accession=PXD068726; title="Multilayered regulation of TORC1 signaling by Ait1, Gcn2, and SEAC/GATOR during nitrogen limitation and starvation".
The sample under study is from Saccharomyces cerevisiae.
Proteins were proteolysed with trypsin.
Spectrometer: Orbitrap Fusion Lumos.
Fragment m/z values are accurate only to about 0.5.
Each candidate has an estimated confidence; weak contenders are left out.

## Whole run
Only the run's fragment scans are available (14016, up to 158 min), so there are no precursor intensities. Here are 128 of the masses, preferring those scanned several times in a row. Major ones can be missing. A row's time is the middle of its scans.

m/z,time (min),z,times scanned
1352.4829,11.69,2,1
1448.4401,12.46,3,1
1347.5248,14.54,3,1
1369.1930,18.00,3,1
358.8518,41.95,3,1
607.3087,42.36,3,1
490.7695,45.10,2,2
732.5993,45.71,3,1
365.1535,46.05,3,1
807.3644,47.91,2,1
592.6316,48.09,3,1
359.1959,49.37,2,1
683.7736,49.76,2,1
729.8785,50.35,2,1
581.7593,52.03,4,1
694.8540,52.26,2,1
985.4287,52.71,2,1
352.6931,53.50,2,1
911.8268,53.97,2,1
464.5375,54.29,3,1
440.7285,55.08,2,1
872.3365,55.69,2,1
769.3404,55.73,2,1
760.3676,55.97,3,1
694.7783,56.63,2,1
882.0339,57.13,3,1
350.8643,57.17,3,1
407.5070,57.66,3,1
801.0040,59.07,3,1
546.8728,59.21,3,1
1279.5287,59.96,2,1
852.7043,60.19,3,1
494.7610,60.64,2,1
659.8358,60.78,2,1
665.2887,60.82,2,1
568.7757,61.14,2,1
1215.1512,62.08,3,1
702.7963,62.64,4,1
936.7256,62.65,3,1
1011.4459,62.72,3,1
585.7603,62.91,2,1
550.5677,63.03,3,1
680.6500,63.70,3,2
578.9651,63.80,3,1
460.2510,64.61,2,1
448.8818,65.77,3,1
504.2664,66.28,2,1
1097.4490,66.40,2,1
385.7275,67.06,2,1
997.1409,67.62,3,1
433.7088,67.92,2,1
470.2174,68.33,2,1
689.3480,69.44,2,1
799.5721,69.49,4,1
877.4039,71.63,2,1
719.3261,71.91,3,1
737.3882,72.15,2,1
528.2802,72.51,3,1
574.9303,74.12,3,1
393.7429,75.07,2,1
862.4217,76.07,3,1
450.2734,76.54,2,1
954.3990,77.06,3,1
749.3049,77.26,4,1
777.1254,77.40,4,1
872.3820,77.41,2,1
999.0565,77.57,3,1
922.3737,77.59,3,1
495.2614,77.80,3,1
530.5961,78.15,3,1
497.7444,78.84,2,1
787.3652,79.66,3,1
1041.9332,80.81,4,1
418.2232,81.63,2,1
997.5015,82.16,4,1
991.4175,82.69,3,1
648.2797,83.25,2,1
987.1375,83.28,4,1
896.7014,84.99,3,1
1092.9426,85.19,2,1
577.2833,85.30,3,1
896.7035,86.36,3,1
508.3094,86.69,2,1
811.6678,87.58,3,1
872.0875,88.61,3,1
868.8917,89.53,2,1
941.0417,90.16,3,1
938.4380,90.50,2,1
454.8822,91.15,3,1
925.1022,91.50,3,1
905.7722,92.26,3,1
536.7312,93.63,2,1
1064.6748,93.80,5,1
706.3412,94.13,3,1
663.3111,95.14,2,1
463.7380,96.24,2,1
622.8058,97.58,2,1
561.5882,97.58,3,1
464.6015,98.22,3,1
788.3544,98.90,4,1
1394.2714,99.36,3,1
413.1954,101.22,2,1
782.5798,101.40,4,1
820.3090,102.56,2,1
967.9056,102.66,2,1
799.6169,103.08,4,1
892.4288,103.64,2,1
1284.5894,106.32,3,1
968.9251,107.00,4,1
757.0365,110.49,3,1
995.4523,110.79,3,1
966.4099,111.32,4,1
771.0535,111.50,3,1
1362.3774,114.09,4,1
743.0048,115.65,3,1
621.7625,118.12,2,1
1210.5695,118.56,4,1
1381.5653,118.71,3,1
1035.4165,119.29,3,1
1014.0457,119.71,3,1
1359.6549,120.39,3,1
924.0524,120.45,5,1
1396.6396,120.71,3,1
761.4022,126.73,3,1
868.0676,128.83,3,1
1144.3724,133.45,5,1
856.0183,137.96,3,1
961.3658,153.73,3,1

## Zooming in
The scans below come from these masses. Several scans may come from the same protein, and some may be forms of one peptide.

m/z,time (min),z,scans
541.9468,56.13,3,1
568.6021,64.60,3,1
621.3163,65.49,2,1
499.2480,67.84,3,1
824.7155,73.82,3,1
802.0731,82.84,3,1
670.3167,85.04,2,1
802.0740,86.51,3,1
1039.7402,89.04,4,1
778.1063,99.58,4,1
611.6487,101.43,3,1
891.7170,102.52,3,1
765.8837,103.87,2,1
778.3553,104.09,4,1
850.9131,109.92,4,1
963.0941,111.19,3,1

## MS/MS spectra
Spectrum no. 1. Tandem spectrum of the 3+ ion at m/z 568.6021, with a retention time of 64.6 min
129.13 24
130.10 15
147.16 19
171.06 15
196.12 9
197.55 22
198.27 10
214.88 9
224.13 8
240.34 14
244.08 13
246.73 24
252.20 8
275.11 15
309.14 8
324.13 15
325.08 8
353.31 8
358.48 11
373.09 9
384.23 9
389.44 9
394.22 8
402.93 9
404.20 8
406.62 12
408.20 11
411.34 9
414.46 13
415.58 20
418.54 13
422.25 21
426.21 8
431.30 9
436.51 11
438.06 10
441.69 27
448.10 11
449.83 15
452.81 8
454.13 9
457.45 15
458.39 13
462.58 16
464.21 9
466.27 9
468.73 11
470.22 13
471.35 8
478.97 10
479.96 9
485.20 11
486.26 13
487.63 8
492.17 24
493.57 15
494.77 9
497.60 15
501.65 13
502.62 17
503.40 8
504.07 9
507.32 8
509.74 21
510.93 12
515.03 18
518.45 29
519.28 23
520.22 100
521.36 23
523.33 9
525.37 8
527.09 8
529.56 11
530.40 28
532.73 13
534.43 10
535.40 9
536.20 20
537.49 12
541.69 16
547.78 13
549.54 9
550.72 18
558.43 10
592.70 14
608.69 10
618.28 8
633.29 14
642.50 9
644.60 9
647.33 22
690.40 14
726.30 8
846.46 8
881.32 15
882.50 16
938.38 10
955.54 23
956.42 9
Peptide call: RS(+79.97)PVIGSS(+79.97)LENEKK, probability 0.80; RS(+79.97)PVIGS(+79.97)SLENEKK, probability 0.20
Positional isomers that this scan does not fully resolve.
Peak assignments, assuming the first:
  129.13 a1 or y1-H2O
  147.16 y1
  275.11 y2
  324.13 b2
  389.44 b7^2
  422.25 b4-H3PO4
  518.45 y4
  520.22 b4
  521.36 b4 iso1
  633.29 b5
  647.33 y5
  690.40 b6
  846.46 b8-H3PO4

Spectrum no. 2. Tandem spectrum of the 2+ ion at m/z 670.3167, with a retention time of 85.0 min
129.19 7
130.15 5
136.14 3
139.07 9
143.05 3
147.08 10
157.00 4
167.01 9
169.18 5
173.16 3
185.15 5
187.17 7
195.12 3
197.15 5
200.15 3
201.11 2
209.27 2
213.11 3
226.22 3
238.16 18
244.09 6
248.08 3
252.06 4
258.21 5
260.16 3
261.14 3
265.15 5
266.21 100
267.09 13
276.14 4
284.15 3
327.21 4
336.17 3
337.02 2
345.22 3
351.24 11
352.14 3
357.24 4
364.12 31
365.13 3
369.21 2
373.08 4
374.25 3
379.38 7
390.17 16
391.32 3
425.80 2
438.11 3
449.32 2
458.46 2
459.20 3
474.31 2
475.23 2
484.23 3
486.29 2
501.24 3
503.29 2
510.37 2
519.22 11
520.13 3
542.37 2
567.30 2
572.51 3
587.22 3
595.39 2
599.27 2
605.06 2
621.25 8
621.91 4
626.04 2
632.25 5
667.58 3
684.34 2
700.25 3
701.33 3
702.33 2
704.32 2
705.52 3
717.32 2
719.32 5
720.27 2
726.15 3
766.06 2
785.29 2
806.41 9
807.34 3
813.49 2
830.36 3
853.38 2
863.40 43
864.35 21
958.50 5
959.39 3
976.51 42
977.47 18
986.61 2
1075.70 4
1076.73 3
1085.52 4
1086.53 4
Peptide call: S(+79.97)PVIGSSLENEK, probability 0.99
Peak assignments:
  147.08 y1
  167.01 b2-H3PO4
  265.15 b2
  266.21 b3-H3PO4
  276.14 y2
  336.17 a3
  351.24 y6-H2O^2
  364.12 b3
  365.13 b3 iso1
  390.17 y3
  391.32 y3 iso1
  459.20 b4-H2O
  501.24 y4-H2O
  519.22 y4
  520.13 y4 iso1
  621.25 b6
  632.25 y5
  701.33 y6-H2O
  719.32 y6
  720.27 y6 iso1
  806.41 y7
  807.34 y7 iso1
  863.40 y8
  864.35 y8 iso1
  958.50 y9-H2O
  976.51 y9
  977.47 y9 iso1

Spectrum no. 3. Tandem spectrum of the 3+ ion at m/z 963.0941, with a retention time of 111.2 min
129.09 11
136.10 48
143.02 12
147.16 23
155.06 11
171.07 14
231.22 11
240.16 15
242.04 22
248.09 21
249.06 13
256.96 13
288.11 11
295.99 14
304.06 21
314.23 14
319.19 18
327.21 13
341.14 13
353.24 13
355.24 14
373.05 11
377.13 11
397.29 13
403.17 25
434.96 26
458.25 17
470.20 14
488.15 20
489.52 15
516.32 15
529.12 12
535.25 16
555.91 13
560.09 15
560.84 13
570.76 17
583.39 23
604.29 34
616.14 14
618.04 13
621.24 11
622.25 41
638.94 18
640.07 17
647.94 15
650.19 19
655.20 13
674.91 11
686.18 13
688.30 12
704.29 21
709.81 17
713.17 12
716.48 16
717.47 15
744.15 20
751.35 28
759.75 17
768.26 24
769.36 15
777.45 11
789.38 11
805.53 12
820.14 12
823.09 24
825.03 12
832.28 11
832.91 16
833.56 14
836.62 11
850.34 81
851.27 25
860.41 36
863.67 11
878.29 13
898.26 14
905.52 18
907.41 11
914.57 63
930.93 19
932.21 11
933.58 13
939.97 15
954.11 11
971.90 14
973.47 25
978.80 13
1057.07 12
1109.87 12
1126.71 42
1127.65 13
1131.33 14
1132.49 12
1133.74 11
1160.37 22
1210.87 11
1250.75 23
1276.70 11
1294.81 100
Peptide call: VAASET(+79.97)FTATSEDDQQYIVESSEATK, probability 0.45; VAAS(+79.97)ETFTATSEDDQQYIVESSEATK, probability 0.25; VAASETFTATS(+79.97)EDDQQYIVESSEATK, probability 0.10; VAASETFT(+79.97)ATSEDDQQYIVESSEATK, probability 0.10
Positional isomers that this scan does not fully resolve.
Peak assignments, assuming the first:
  129.09 y1-H2O
  136.10 imm Y
  143.02 a2
  147.16 y1
  171.07 b2
  242.04 b3
  248.09 y2
  319.19 y3
  458.25 b5
  535.25 y5
  604.29 y6-H2O
  622.25 y6
  688.30 b7-H3PO4
  704.29 b14-H3PO4^2
  751.35 y7
  768.26 b7-H2O or b15-H3PO4^2
  789.38 b8-H3PO4
  832.28 b16-H3PO4^2 or y8-H2O
  850.34 y8
  851.27 y8 iso1
  860.41 b9-H3PO4
  1126.71 y10
  1127.65 y10 iso1
  1133.74 b20^2

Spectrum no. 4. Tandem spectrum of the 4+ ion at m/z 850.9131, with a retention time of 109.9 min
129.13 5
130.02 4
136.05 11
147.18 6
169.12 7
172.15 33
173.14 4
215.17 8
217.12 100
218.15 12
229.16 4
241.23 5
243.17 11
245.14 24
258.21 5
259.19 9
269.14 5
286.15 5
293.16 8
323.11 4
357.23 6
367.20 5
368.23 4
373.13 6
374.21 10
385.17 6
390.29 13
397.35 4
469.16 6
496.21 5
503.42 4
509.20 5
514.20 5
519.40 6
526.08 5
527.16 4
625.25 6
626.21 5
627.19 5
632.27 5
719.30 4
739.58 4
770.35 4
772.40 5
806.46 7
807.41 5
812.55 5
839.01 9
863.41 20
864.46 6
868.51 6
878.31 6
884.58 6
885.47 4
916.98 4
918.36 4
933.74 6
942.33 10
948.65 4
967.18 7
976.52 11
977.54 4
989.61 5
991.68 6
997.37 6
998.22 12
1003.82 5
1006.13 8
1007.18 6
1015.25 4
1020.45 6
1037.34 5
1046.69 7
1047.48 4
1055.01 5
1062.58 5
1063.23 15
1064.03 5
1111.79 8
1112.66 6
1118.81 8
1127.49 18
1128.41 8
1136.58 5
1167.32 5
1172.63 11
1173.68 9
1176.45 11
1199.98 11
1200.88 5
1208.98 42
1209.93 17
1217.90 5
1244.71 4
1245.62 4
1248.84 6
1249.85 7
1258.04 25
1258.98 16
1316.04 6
Against scan 2, this peptide measures about 2061.00 Da heavier. Recurring here: that scan's y1, y3, y4, y5, y6, y7, y8 and y9.
Peptide call: MLEEGNNVYEIQDLEKRS(+79.97)PVIGSSLENEK, probability 0.99
Peak assignments:
  129.13 y1-H2O
  136.05 imm Y
  147.18 y1
  217.12 a2
  245.14 b2
  259.19 y2-NH3
  374.21 b3
  390.29 y3
  519.40 y4
  632.27 y5
  719.30 y6
  770.35 b7-H2O
  806.46 y7
  812.55 y14^2
  839.01 y21^3
  863.41 y8
  864.46 y8 iso1
  884.58 y16-H3PO4^2
  976.52 y9
  977.54 y9 iso1
  1006.13 y18-H3PO4^2
  1055.01 y18^2
  1062.58 y19-H3PO4^2
  1111.79 y19^2
  1172.63 y11
  1173.68 y11 iso1
  1176.45 y20^2
  1208.98 y21-H3PO4^2
  1258.04 y21^2 or y22-H3PO4^2

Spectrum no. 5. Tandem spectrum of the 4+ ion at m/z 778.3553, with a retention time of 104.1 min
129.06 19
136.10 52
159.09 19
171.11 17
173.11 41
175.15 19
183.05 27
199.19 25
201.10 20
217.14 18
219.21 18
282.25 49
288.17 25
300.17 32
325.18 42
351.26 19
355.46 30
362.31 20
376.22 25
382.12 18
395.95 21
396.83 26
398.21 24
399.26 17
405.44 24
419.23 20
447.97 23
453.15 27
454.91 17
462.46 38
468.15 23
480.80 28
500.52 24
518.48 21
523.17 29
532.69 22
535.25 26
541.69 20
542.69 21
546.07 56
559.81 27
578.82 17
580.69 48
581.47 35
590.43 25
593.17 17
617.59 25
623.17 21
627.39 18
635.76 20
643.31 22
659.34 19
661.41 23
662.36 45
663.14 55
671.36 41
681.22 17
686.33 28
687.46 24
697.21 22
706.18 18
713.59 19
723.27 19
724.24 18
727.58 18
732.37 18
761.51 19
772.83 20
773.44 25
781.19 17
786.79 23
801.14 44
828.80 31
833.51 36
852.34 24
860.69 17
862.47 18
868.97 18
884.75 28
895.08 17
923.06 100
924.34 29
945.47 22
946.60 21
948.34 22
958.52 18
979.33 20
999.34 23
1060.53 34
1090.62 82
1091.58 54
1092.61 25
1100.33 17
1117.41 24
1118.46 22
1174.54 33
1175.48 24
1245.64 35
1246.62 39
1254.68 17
Peptide call: RRS(+79.97)DNTLPASYPLNAEAGGN(+0.98)GSDYFSNR, probability 0.85
Peak assignments:
  136.10 imm Y
  175.15 y1
  355.46 b5^2
  376.22 y3
  462.46 b7^2
  523.17 y4
  686.33 y5
  723.27 y14^2
  727.58 b13-H3PO4^2
  801.14 y6
  833.51 b14^2
  868.97 b15^2
  884.75 b16-H3PO4^2
  945.47 y8
  1060.53 y9
  1117.41 y10
  1118.46 y10 iso1
  1174.54 y11
  1175.48 y11 iso1
  1245.64 y12

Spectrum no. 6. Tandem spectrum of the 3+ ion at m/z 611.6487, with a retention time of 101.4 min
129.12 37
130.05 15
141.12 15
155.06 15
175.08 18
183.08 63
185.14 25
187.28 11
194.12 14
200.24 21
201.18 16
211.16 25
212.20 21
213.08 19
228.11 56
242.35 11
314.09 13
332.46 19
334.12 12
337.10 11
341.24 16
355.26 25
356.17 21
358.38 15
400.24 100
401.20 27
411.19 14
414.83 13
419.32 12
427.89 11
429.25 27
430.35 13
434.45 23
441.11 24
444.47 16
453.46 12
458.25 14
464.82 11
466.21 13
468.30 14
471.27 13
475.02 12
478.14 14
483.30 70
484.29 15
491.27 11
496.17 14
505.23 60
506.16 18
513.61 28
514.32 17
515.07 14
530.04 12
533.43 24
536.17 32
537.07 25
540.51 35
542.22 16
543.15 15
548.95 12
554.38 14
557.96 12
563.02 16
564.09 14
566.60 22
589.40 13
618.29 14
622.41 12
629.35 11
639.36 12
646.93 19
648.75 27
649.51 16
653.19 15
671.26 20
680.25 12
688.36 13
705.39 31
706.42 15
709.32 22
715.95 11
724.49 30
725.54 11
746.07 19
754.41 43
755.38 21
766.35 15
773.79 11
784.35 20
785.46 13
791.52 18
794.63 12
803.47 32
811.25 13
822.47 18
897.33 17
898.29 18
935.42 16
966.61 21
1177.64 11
Peptide call: LNPDTDLELIKT(+79.97)PQR, probability 0.99
Peak assignments:
  175.08 y1
  228.11 b2
  400.24 y3
  401.20 y3 iso1
  468.30 y7^2
  483.30 y4-H3PO4
  484.29 y4-H3PO4 iso1
  536.17 y13^3
  540.51 y9-H3PO4^2
  563.02 b10^2
  589.40 y9^2
  646.93 y10^2
  709.32 y5
  724.49 y6-H3PO4
  725.54 y6-H3PO4 iso1
  754.41 y13-H3PO4^2 or y12^2
  803.47 y13^2
  822.47 y6
  898.29 b8
  935.42 y7
  1177.64 y9

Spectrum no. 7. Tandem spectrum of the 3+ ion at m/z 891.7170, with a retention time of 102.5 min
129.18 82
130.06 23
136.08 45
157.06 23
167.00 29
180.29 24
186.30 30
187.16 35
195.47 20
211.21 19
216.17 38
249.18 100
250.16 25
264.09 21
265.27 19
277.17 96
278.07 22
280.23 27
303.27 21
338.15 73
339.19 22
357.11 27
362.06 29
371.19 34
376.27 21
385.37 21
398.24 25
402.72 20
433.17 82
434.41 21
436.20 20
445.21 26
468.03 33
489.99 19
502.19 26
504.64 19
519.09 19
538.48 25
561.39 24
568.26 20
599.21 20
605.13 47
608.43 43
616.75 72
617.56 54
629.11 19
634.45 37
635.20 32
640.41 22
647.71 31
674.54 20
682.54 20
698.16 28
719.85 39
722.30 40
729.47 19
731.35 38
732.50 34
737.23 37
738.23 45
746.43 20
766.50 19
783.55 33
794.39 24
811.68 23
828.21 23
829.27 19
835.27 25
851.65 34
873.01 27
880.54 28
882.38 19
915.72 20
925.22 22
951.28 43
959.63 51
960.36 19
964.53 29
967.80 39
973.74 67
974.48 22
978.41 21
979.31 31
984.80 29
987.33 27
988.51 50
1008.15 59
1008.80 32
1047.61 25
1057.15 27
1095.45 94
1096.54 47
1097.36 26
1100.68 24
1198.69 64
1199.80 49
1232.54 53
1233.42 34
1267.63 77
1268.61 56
Peptide call: IYVSPPSPT(+79.97)GDFVHGSC(+57.02)ADGDNGSR at M+1, probability 0.55; IYVSPPS(+79.97)PTGDFVHGSC(+57.02)ADGDNGSR at M+1, probability 0.35; IYVS(+79.97)PPSPTGDFVHGSC(+57.02)ADGDNGSR at M+1, probability 0.05
Positional isomers that this scan does not fully resolve.
Peak assignments, assuming the first:
  136.08 imm Y
  157.06 y1-H2O
  249.18 a2
  277.17 b2
  303.27 y6^2
  376.27 b3
  433.17 y4
  445.21 b4-H2O
  605.13 y6
  616.75 y12^2
  766.50 y22^3
  951.28 y9
  1008.80 y19^2
  1057.15 y20^2
  1095.45 y11
  1096.54 y11 iso1
  1198.69 y23^2
  1232.54 y12
  1233.42 y12 iso1

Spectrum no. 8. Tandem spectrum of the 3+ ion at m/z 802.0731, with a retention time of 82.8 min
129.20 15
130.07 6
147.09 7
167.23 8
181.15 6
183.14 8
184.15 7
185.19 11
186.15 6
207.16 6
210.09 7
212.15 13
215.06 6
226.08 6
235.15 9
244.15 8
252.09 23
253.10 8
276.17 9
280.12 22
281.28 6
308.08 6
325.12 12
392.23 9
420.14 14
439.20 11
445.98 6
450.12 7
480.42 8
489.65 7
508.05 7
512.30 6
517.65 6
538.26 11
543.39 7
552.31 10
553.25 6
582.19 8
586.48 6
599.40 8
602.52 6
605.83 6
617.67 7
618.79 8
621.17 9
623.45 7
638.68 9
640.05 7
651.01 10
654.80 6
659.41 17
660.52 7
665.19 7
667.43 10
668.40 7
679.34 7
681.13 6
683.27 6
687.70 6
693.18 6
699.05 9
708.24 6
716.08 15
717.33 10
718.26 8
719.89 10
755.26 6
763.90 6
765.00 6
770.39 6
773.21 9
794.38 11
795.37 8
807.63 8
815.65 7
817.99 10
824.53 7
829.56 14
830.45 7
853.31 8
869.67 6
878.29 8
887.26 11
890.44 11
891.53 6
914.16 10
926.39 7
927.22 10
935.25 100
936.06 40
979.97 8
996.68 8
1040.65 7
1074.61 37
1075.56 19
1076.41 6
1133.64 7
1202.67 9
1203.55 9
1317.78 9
Peptide call: GTS(+79.97)PIPNLNIDKPSPSASSASKR, probability 0.75; GT(+79.97)SPIPNLNIDKPSPSASSASKR, probability 0.15
Positional isomers that this scan does not fully resolve.
Peak assignments, assuming the first:
  308.08 b3-H2O
  325.12 b4-H3PO4
  538.26 y11^2
  659.41 y13^2
  716.08 y14^2
  773.21 y15^2
  829.56 y16^2
  890.44 y9
  891.53 y9 iso1
  935.25 y18^2
  1074.61 y11
  1075.56 y11 iso1
  1202.67 y12 or b11
  1317.78 y13

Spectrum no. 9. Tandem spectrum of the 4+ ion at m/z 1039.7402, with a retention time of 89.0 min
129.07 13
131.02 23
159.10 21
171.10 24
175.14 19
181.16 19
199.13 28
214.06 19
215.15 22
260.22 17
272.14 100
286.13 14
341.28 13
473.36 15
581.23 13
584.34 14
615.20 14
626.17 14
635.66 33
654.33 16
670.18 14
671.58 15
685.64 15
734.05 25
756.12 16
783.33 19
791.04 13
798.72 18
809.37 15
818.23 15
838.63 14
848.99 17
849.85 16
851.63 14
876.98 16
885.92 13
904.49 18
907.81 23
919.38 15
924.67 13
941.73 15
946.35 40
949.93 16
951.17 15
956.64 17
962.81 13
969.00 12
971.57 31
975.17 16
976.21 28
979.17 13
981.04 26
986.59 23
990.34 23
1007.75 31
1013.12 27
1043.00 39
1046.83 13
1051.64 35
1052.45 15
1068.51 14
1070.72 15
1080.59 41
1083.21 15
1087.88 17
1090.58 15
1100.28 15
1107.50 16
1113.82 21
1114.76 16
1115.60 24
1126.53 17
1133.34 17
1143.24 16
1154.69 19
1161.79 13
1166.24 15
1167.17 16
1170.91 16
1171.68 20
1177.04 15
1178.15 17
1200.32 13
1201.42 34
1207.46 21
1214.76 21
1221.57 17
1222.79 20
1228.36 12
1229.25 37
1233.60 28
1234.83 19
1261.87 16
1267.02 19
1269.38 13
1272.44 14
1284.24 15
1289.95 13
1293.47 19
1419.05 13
Peptide call: SATPTSSSTTVTTHLQNIKEEETNDDELTQVDRSS(+79.97)PR at M+1, probability 0.80; SATPTSSSTTVTTHLQNIKEEETNDDELTQVDRS(+79.97)SPR at M+1, probability 0.10
Positional isomers that this scan does not fully resolve.
Peak assignments, assuming the first:
  159.10 b2
  175.14 y1
  260.22 b3
  272.14 y2
  341.28 y3-H3PO4
  584.34 y5-H3PO4
  635.66 y11-H3PO4^2
  971.57 y16^2
  1043.00 b20^2
  1051.64 y18-H3PO4^2
  1107.50 b21^2 or y9-H2O
  1229.25 y21-H3PO4^2

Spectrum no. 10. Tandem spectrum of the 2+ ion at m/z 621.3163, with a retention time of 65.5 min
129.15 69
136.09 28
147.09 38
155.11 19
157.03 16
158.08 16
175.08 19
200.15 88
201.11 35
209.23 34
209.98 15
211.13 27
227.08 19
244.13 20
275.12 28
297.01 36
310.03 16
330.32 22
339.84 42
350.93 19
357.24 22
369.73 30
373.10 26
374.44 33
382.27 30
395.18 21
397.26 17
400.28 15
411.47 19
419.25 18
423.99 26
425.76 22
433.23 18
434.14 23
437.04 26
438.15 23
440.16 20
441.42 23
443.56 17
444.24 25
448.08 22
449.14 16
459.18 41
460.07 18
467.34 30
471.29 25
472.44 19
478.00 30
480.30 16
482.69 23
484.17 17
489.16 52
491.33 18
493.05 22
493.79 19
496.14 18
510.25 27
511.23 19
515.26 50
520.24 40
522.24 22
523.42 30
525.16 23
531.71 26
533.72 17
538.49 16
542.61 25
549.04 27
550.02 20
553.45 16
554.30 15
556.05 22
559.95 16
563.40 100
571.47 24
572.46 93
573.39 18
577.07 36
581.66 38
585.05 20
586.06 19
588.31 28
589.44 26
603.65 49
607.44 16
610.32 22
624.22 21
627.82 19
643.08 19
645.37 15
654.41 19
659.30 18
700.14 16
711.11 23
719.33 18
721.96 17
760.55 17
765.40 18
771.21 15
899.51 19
Peptide call: NIS(+79.97)SGDVTLKK, probability 0.75; NISS(+79.97)GDVTLKK, probability 0.20
Positional isomers that this scan does not fully resolve.
Peak assignments, assuming the first:
  147.09 y1
  200.15 a2
  211.13 b2-NH3
  275.12 y2
  297.01 b3-H3PO4
  395.18 b3
  489.16 y4
  515.26 y10-H3PO4^2
  572.46 precursor-H3PO4^2
  588.31 y5
  760.55 y7

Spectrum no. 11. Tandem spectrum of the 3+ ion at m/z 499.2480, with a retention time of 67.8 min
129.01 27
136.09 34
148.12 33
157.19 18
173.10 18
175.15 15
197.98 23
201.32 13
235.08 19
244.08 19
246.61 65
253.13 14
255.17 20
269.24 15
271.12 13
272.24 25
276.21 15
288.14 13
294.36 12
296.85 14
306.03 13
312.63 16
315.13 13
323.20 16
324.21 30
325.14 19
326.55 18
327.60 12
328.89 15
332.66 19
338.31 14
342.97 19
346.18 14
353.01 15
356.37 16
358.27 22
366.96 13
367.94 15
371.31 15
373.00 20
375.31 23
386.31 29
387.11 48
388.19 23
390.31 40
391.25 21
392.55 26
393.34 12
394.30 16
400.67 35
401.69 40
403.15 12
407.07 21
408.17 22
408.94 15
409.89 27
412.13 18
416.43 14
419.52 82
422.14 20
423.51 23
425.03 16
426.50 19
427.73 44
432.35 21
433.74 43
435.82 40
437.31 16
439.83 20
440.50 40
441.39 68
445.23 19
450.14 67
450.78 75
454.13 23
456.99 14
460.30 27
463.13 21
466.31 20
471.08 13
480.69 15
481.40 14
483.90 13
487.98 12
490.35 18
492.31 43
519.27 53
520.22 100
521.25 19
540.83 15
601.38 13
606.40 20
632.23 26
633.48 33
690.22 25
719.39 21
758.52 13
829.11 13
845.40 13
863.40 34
Compared with scan 2, the neutral mass is about 156.10 Da heavier. Shared peaks include that scan's y2, y3, y4, y6 and y8. Moved by the same mass: scan 2's b3 to 520.22 (b4 here).
Peptide call: RS(+79.97)PVIGSSLENEK, probability 0.98
Peak assignments:
  276.21 y2
  296.85 b6-H3PO4^2
  323.20 b3-H3PO4
  324.21 b2
  390.31 y3
  432.35 y8^2
  440.50 b9-H3PO4^2
  519.27 y4
  520.22 b4
  521.25 b4 iso1
  633.48 b5
  719.39 y6
  863.40 y8

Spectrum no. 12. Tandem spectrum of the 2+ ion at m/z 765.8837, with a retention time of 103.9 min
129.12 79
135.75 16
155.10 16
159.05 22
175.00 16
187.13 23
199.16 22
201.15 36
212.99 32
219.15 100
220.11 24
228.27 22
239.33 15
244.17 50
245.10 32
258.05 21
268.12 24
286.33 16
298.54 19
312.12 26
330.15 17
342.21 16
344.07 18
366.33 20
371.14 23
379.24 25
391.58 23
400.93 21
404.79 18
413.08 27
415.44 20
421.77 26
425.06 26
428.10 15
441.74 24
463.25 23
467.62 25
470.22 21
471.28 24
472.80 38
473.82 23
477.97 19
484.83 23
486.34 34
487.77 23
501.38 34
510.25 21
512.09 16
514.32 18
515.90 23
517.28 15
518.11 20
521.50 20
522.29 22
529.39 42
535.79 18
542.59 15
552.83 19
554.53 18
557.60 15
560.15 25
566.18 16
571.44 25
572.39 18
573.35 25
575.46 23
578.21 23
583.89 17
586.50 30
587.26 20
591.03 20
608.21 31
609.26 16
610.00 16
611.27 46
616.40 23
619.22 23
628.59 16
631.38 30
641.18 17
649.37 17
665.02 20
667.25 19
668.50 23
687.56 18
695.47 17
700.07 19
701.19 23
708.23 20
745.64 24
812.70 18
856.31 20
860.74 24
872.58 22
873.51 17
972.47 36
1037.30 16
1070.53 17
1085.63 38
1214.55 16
Peptide call: no peptide assigned

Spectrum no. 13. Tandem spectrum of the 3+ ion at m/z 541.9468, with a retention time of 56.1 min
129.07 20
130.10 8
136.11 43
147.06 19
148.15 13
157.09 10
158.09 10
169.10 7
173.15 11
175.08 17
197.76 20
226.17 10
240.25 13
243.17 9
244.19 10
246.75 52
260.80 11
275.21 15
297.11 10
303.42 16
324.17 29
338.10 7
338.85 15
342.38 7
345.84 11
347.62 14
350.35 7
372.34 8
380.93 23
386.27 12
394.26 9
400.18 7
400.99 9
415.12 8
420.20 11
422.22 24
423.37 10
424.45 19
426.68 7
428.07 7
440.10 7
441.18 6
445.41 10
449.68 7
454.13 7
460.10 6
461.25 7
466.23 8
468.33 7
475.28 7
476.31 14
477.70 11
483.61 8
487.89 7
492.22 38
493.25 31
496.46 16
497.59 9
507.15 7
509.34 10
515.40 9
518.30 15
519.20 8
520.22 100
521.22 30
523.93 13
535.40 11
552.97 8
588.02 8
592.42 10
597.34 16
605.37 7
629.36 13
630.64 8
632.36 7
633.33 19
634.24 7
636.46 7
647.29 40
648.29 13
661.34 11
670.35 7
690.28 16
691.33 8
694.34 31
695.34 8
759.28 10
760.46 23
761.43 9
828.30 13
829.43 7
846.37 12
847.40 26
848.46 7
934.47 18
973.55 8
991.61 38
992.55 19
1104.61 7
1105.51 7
Against scan 11, the neutral mass is about 128.10 Da heavier. Recurring here: that scan's b4 and b5. Moved by the same mass, divided by the ion's charge: that scan's y3 to 518.30 (y4 here), y4 to 647.29 (y5 here), y6 to 847.40 (y7 here), y8 to 991.61 (y9 here), y8^2 to 496.46 (y9^2 here).
Peptide call: RS(+79.97)PVIGSSLENEKK, probability 0.99
Peak assignments:
  129.07 a1 or y1-H2O
  147.06 y1
  226.17 b2-H3PO4
  260.80 b4^2
  275.21 y2
  324.17 b2 or y5^2
  345.84 b6^2
  386.27 y3-H2O
  422.22 b4-H3PO4
  424.45 y7^2
  440.10 b9-H3PO4^2
  492.22 a4
  496.46 y9^2
  509.34 precursor-H3PO4^3
  518.30 y4
  520.22 b4
  521.22 b4 iso1
  535.40 b5-H3PO4
  552.97 y10^2
  592.42 b6-H3PO4
  629.36 y5-H2O
  633.33 b5
  634.24 b5 iso1
  647.29 y5
  648.29 y5 iso1
  690.28 b6
  691.33 b6 iso1
  760.46 y6
  761.43 y6 iso1
  846.37 b8-H2O
  847.40 y7
  848.46 y7 iso1
  934.47 y8
  991.61 y9
  992.55 y9 iso1
  1104.61 y10

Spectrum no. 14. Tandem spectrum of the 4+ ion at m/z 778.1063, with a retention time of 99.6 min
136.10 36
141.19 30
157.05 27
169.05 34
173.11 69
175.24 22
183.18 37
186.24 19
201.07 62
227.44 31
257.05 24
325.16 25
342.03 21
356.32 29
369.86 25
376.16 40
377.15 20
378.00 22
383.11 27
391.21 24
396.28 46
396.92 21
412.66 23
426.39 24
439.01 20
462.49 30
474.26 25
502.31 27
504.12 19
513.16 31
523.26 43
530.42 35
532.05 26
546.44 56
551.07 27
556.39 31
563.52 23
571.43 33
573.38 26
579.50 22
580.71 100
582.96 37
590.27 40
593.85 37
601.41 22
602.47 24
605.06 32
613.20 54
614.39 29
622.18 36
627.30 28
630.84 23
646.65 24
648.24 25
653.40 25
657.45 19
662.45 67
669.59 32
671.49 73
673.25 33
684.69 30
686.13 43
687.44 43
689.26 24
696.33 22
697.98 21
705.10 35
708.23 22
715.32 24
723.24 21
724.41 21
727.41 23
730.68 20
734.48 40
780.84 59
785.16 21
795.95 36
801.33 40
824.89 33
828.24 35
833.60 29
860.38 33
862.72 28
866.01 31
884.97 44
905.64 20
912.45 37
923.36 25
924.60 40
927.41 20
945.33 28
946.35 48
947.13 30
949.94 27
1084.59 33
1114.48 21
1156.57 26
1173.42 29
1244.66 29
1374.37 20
Against scan 5, this peptide measures about 1.00 Da lighter. Recurring here: scan 5's b14^2, y1, y3, y4, y5, y6, y8 and y14^2.
Peptide call: RRS(+79.97)DNTLPASYPLNAEAGGNGSDYFSNR, probability 0.55; RRSDNT(+79.97)LPASYPLNAEAGGNGSDYFSNR, probability 0.40
Positional isomers that this scan does not fully resolve.
Peak assignments, assuming the first:
  136.10 imm Y
  157.05 y1-H2O or b2^2
  175.24 y1
  376.16 y3
  523.26 y4
  530.42 y9^2
  546.44 b9^2
  671.49 b11^2
  684.69 b19^3
  686.13 y5
  687.44 y13^2
  723.24 y14^2
  727.41 b13-H3PO4^2
  801.33 y6
  833.60 b14^2
  884.97 y17^2
  923.36 b7
  927.41 y8-H2O
  945.33 y8
  1173.42 y11
  1244.66 y12

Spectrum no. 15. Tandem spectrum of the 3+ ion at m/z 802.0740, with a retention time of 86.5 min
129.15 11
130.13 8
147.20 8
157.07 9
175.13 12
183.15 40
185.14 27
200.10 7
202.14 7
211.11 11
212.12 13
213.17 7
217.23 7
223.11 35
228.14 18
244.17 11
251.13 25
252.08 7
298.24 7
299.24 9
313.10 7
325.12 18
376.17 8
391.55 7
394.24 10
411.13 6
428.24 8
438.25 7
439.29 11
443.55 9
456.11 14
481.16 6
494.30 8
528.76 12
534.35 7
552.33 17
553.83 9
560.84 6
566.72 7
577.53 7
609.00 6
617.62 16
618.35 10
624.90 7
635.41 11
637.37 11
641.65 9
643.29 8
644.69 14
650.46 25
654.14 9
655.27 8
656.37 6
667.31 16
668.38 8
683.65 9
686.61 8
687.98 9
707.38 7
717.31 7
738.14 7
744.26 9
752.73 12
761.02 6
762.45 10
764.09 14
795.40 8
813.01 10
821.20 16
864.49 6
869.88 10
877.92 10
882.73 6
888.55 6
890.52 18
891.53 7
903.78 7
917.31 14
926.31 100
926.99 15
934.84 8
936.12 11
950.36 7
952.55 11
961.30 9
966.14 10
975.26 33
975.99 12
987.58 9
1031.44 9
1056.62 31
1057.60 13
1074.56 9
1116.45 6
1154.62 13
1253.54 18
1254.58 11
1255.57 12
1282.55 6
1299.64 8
Peptide call: GTSPIPNLNIDKPS(+79.97)PSASSASKR, probability 0.90
Peak assignments:
  157.07 y1-H2O
  175.13 y1
  228.14 b3-H2O
  325.12 b4-H2O
  438.25 b5-H2O
  456.11 b5
  618.35 y6-NH3 or y17^3
  635.41 y6
  667.31 b7
  668.38 b7 iso1
  762.45 b8-H2O
  764.09 y15-H3PO4^2
  813.01 y15^2
  869.88 y16^2
  890.52 y9
  891.53 y9 iso1
  926.31 y17^2 or y18-H3PO4^2
  975.26 y18^2
  1031.44 y19^2 or y20-H3PO4^2
  1056.62 y11-H3PO4
  1154.62 y11
  1282.55 y12
  1299.64 y13-H3PO4

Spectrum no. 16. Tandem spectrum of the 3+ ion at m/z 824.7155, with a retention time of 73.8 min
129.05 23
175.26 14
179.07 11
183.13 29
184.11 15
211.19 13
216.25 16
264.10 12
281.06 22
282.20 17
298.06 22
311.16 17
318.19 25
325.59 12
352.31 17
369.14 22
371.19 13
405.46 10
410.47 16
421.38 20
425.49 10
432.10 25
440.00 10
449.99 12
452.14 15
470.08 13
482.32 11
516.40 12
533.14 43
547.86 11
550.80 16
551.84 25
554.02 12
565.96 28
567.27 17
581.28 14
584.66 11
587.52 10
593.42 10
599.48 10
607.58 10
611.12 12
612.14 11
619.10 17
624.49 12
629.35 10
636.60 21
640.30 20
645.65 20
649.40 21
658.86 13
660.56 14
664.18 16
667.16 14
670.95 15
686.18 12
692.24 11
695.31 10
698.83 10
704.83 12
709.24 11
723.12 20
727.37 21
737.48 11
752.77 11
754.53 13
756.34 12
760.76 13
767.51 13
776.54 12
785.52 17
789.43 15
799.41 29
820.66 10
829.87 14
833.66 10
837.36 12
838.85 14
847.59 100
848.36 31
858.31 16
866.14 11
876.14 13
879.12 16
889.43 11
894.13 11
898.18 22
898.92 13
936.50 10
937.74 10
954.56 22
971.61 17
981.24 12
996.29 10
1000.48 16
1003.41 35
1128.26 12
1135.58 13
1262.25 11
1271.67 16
Peptide call: S(+79.97)NNAPITPPNNHYLTSHPSSSR at M+1, probability 0.95
Peak assignments:
  175.26 y1 or y3^2
  298.06 b3-H3PO4
  369.14 b4-H3PO4
  533.14 y5
  551.84 b11-H3PO4^2
  636.60 y11^2
  847.59 y15^2
  898.18 y16^2
  954.56 y17^2 or y9-NH3
  971.61 y9
  1003.41 y18^2
  1271.67 y11

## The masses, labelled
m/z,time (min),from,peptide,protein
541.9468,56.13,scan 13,RS(+79.97)PVIGSSLENEKK,FCY2
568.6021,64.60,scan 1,RS(+79.97)PVIGSS(+79.97)LENEKK (site uncertain),FCY2
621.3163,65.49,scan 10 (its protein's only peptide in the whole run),NIS(+79.97)SGDVTLKK (site uncertain),PEX21 (rests on one peptide)
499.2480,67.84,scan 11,RS(+79.97)PVIGSSLENEK,FCY2
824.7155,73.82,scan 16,S(+79.97)NNAPITPPNNHYLTSHPSSSR at M+1,PPZ2
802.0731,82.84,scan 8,GTS(+79.97)PIPNLNIDKPSPSASSASKR (site uncertain),PPZ2
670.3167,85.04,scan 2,S(+79.97)PVIGSSLENEK,FCY2
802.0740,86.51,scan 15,GTSPIPNLNIDKPS(+79.97)PSASSASKR,PPZ2
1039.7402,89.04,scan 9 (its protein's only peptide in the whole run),SATPTSSSTTVTTHLQNIKEEETNDDELTQVDRSS(+79.97)PR at M+1 (site uncertain),YOL036W (rests on one peptide)
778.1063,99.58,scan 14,RRS(+79.97)DNTLPASYPLNAEAGGNGSDYFSNR (site uncertain),PPZ2
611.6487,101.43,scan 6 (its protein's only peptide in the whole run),LNPDTDLELIKT(+79.97)PQR,RTS1 (rests on one peptide)
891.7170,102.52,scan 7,IYVSPPSPT(+79.97)GDFVHGSC(+57.02)ADGDNGSR at M+1 (site uncertain),PPZ2
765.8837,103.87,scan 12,unknown,-
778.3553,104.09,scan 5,RRS(+79.97)DNTLPASYPLNAEAGGN(+0.98)GSDYFSNR,PPZ2
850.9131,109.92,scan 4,MLEEGNNVYEIQDLEKRS(+79.97)PVIGSSLENEK,FCY2
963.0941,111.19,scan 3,VAASET(+79.97)FTATSEDDQQYIVESSEATK (site uncertain),FCY2

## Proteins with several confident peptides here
- Scans 1, 2, 3, 4, 11 and 13: 5 peptides of Purine-cytosine permease FCY2 (FCY2, P17064). These scans cover residues 1-56 of its 533 residues.
- Scans 5, 7, 8, 14, 15 and 16: 4 peptides of Serine/threonine-protein phosphatase PP-Z2 (PPZ2, P33329). These scans cover residues 87-108, 222-249, 297-319 and 356-380 of its 710 residues.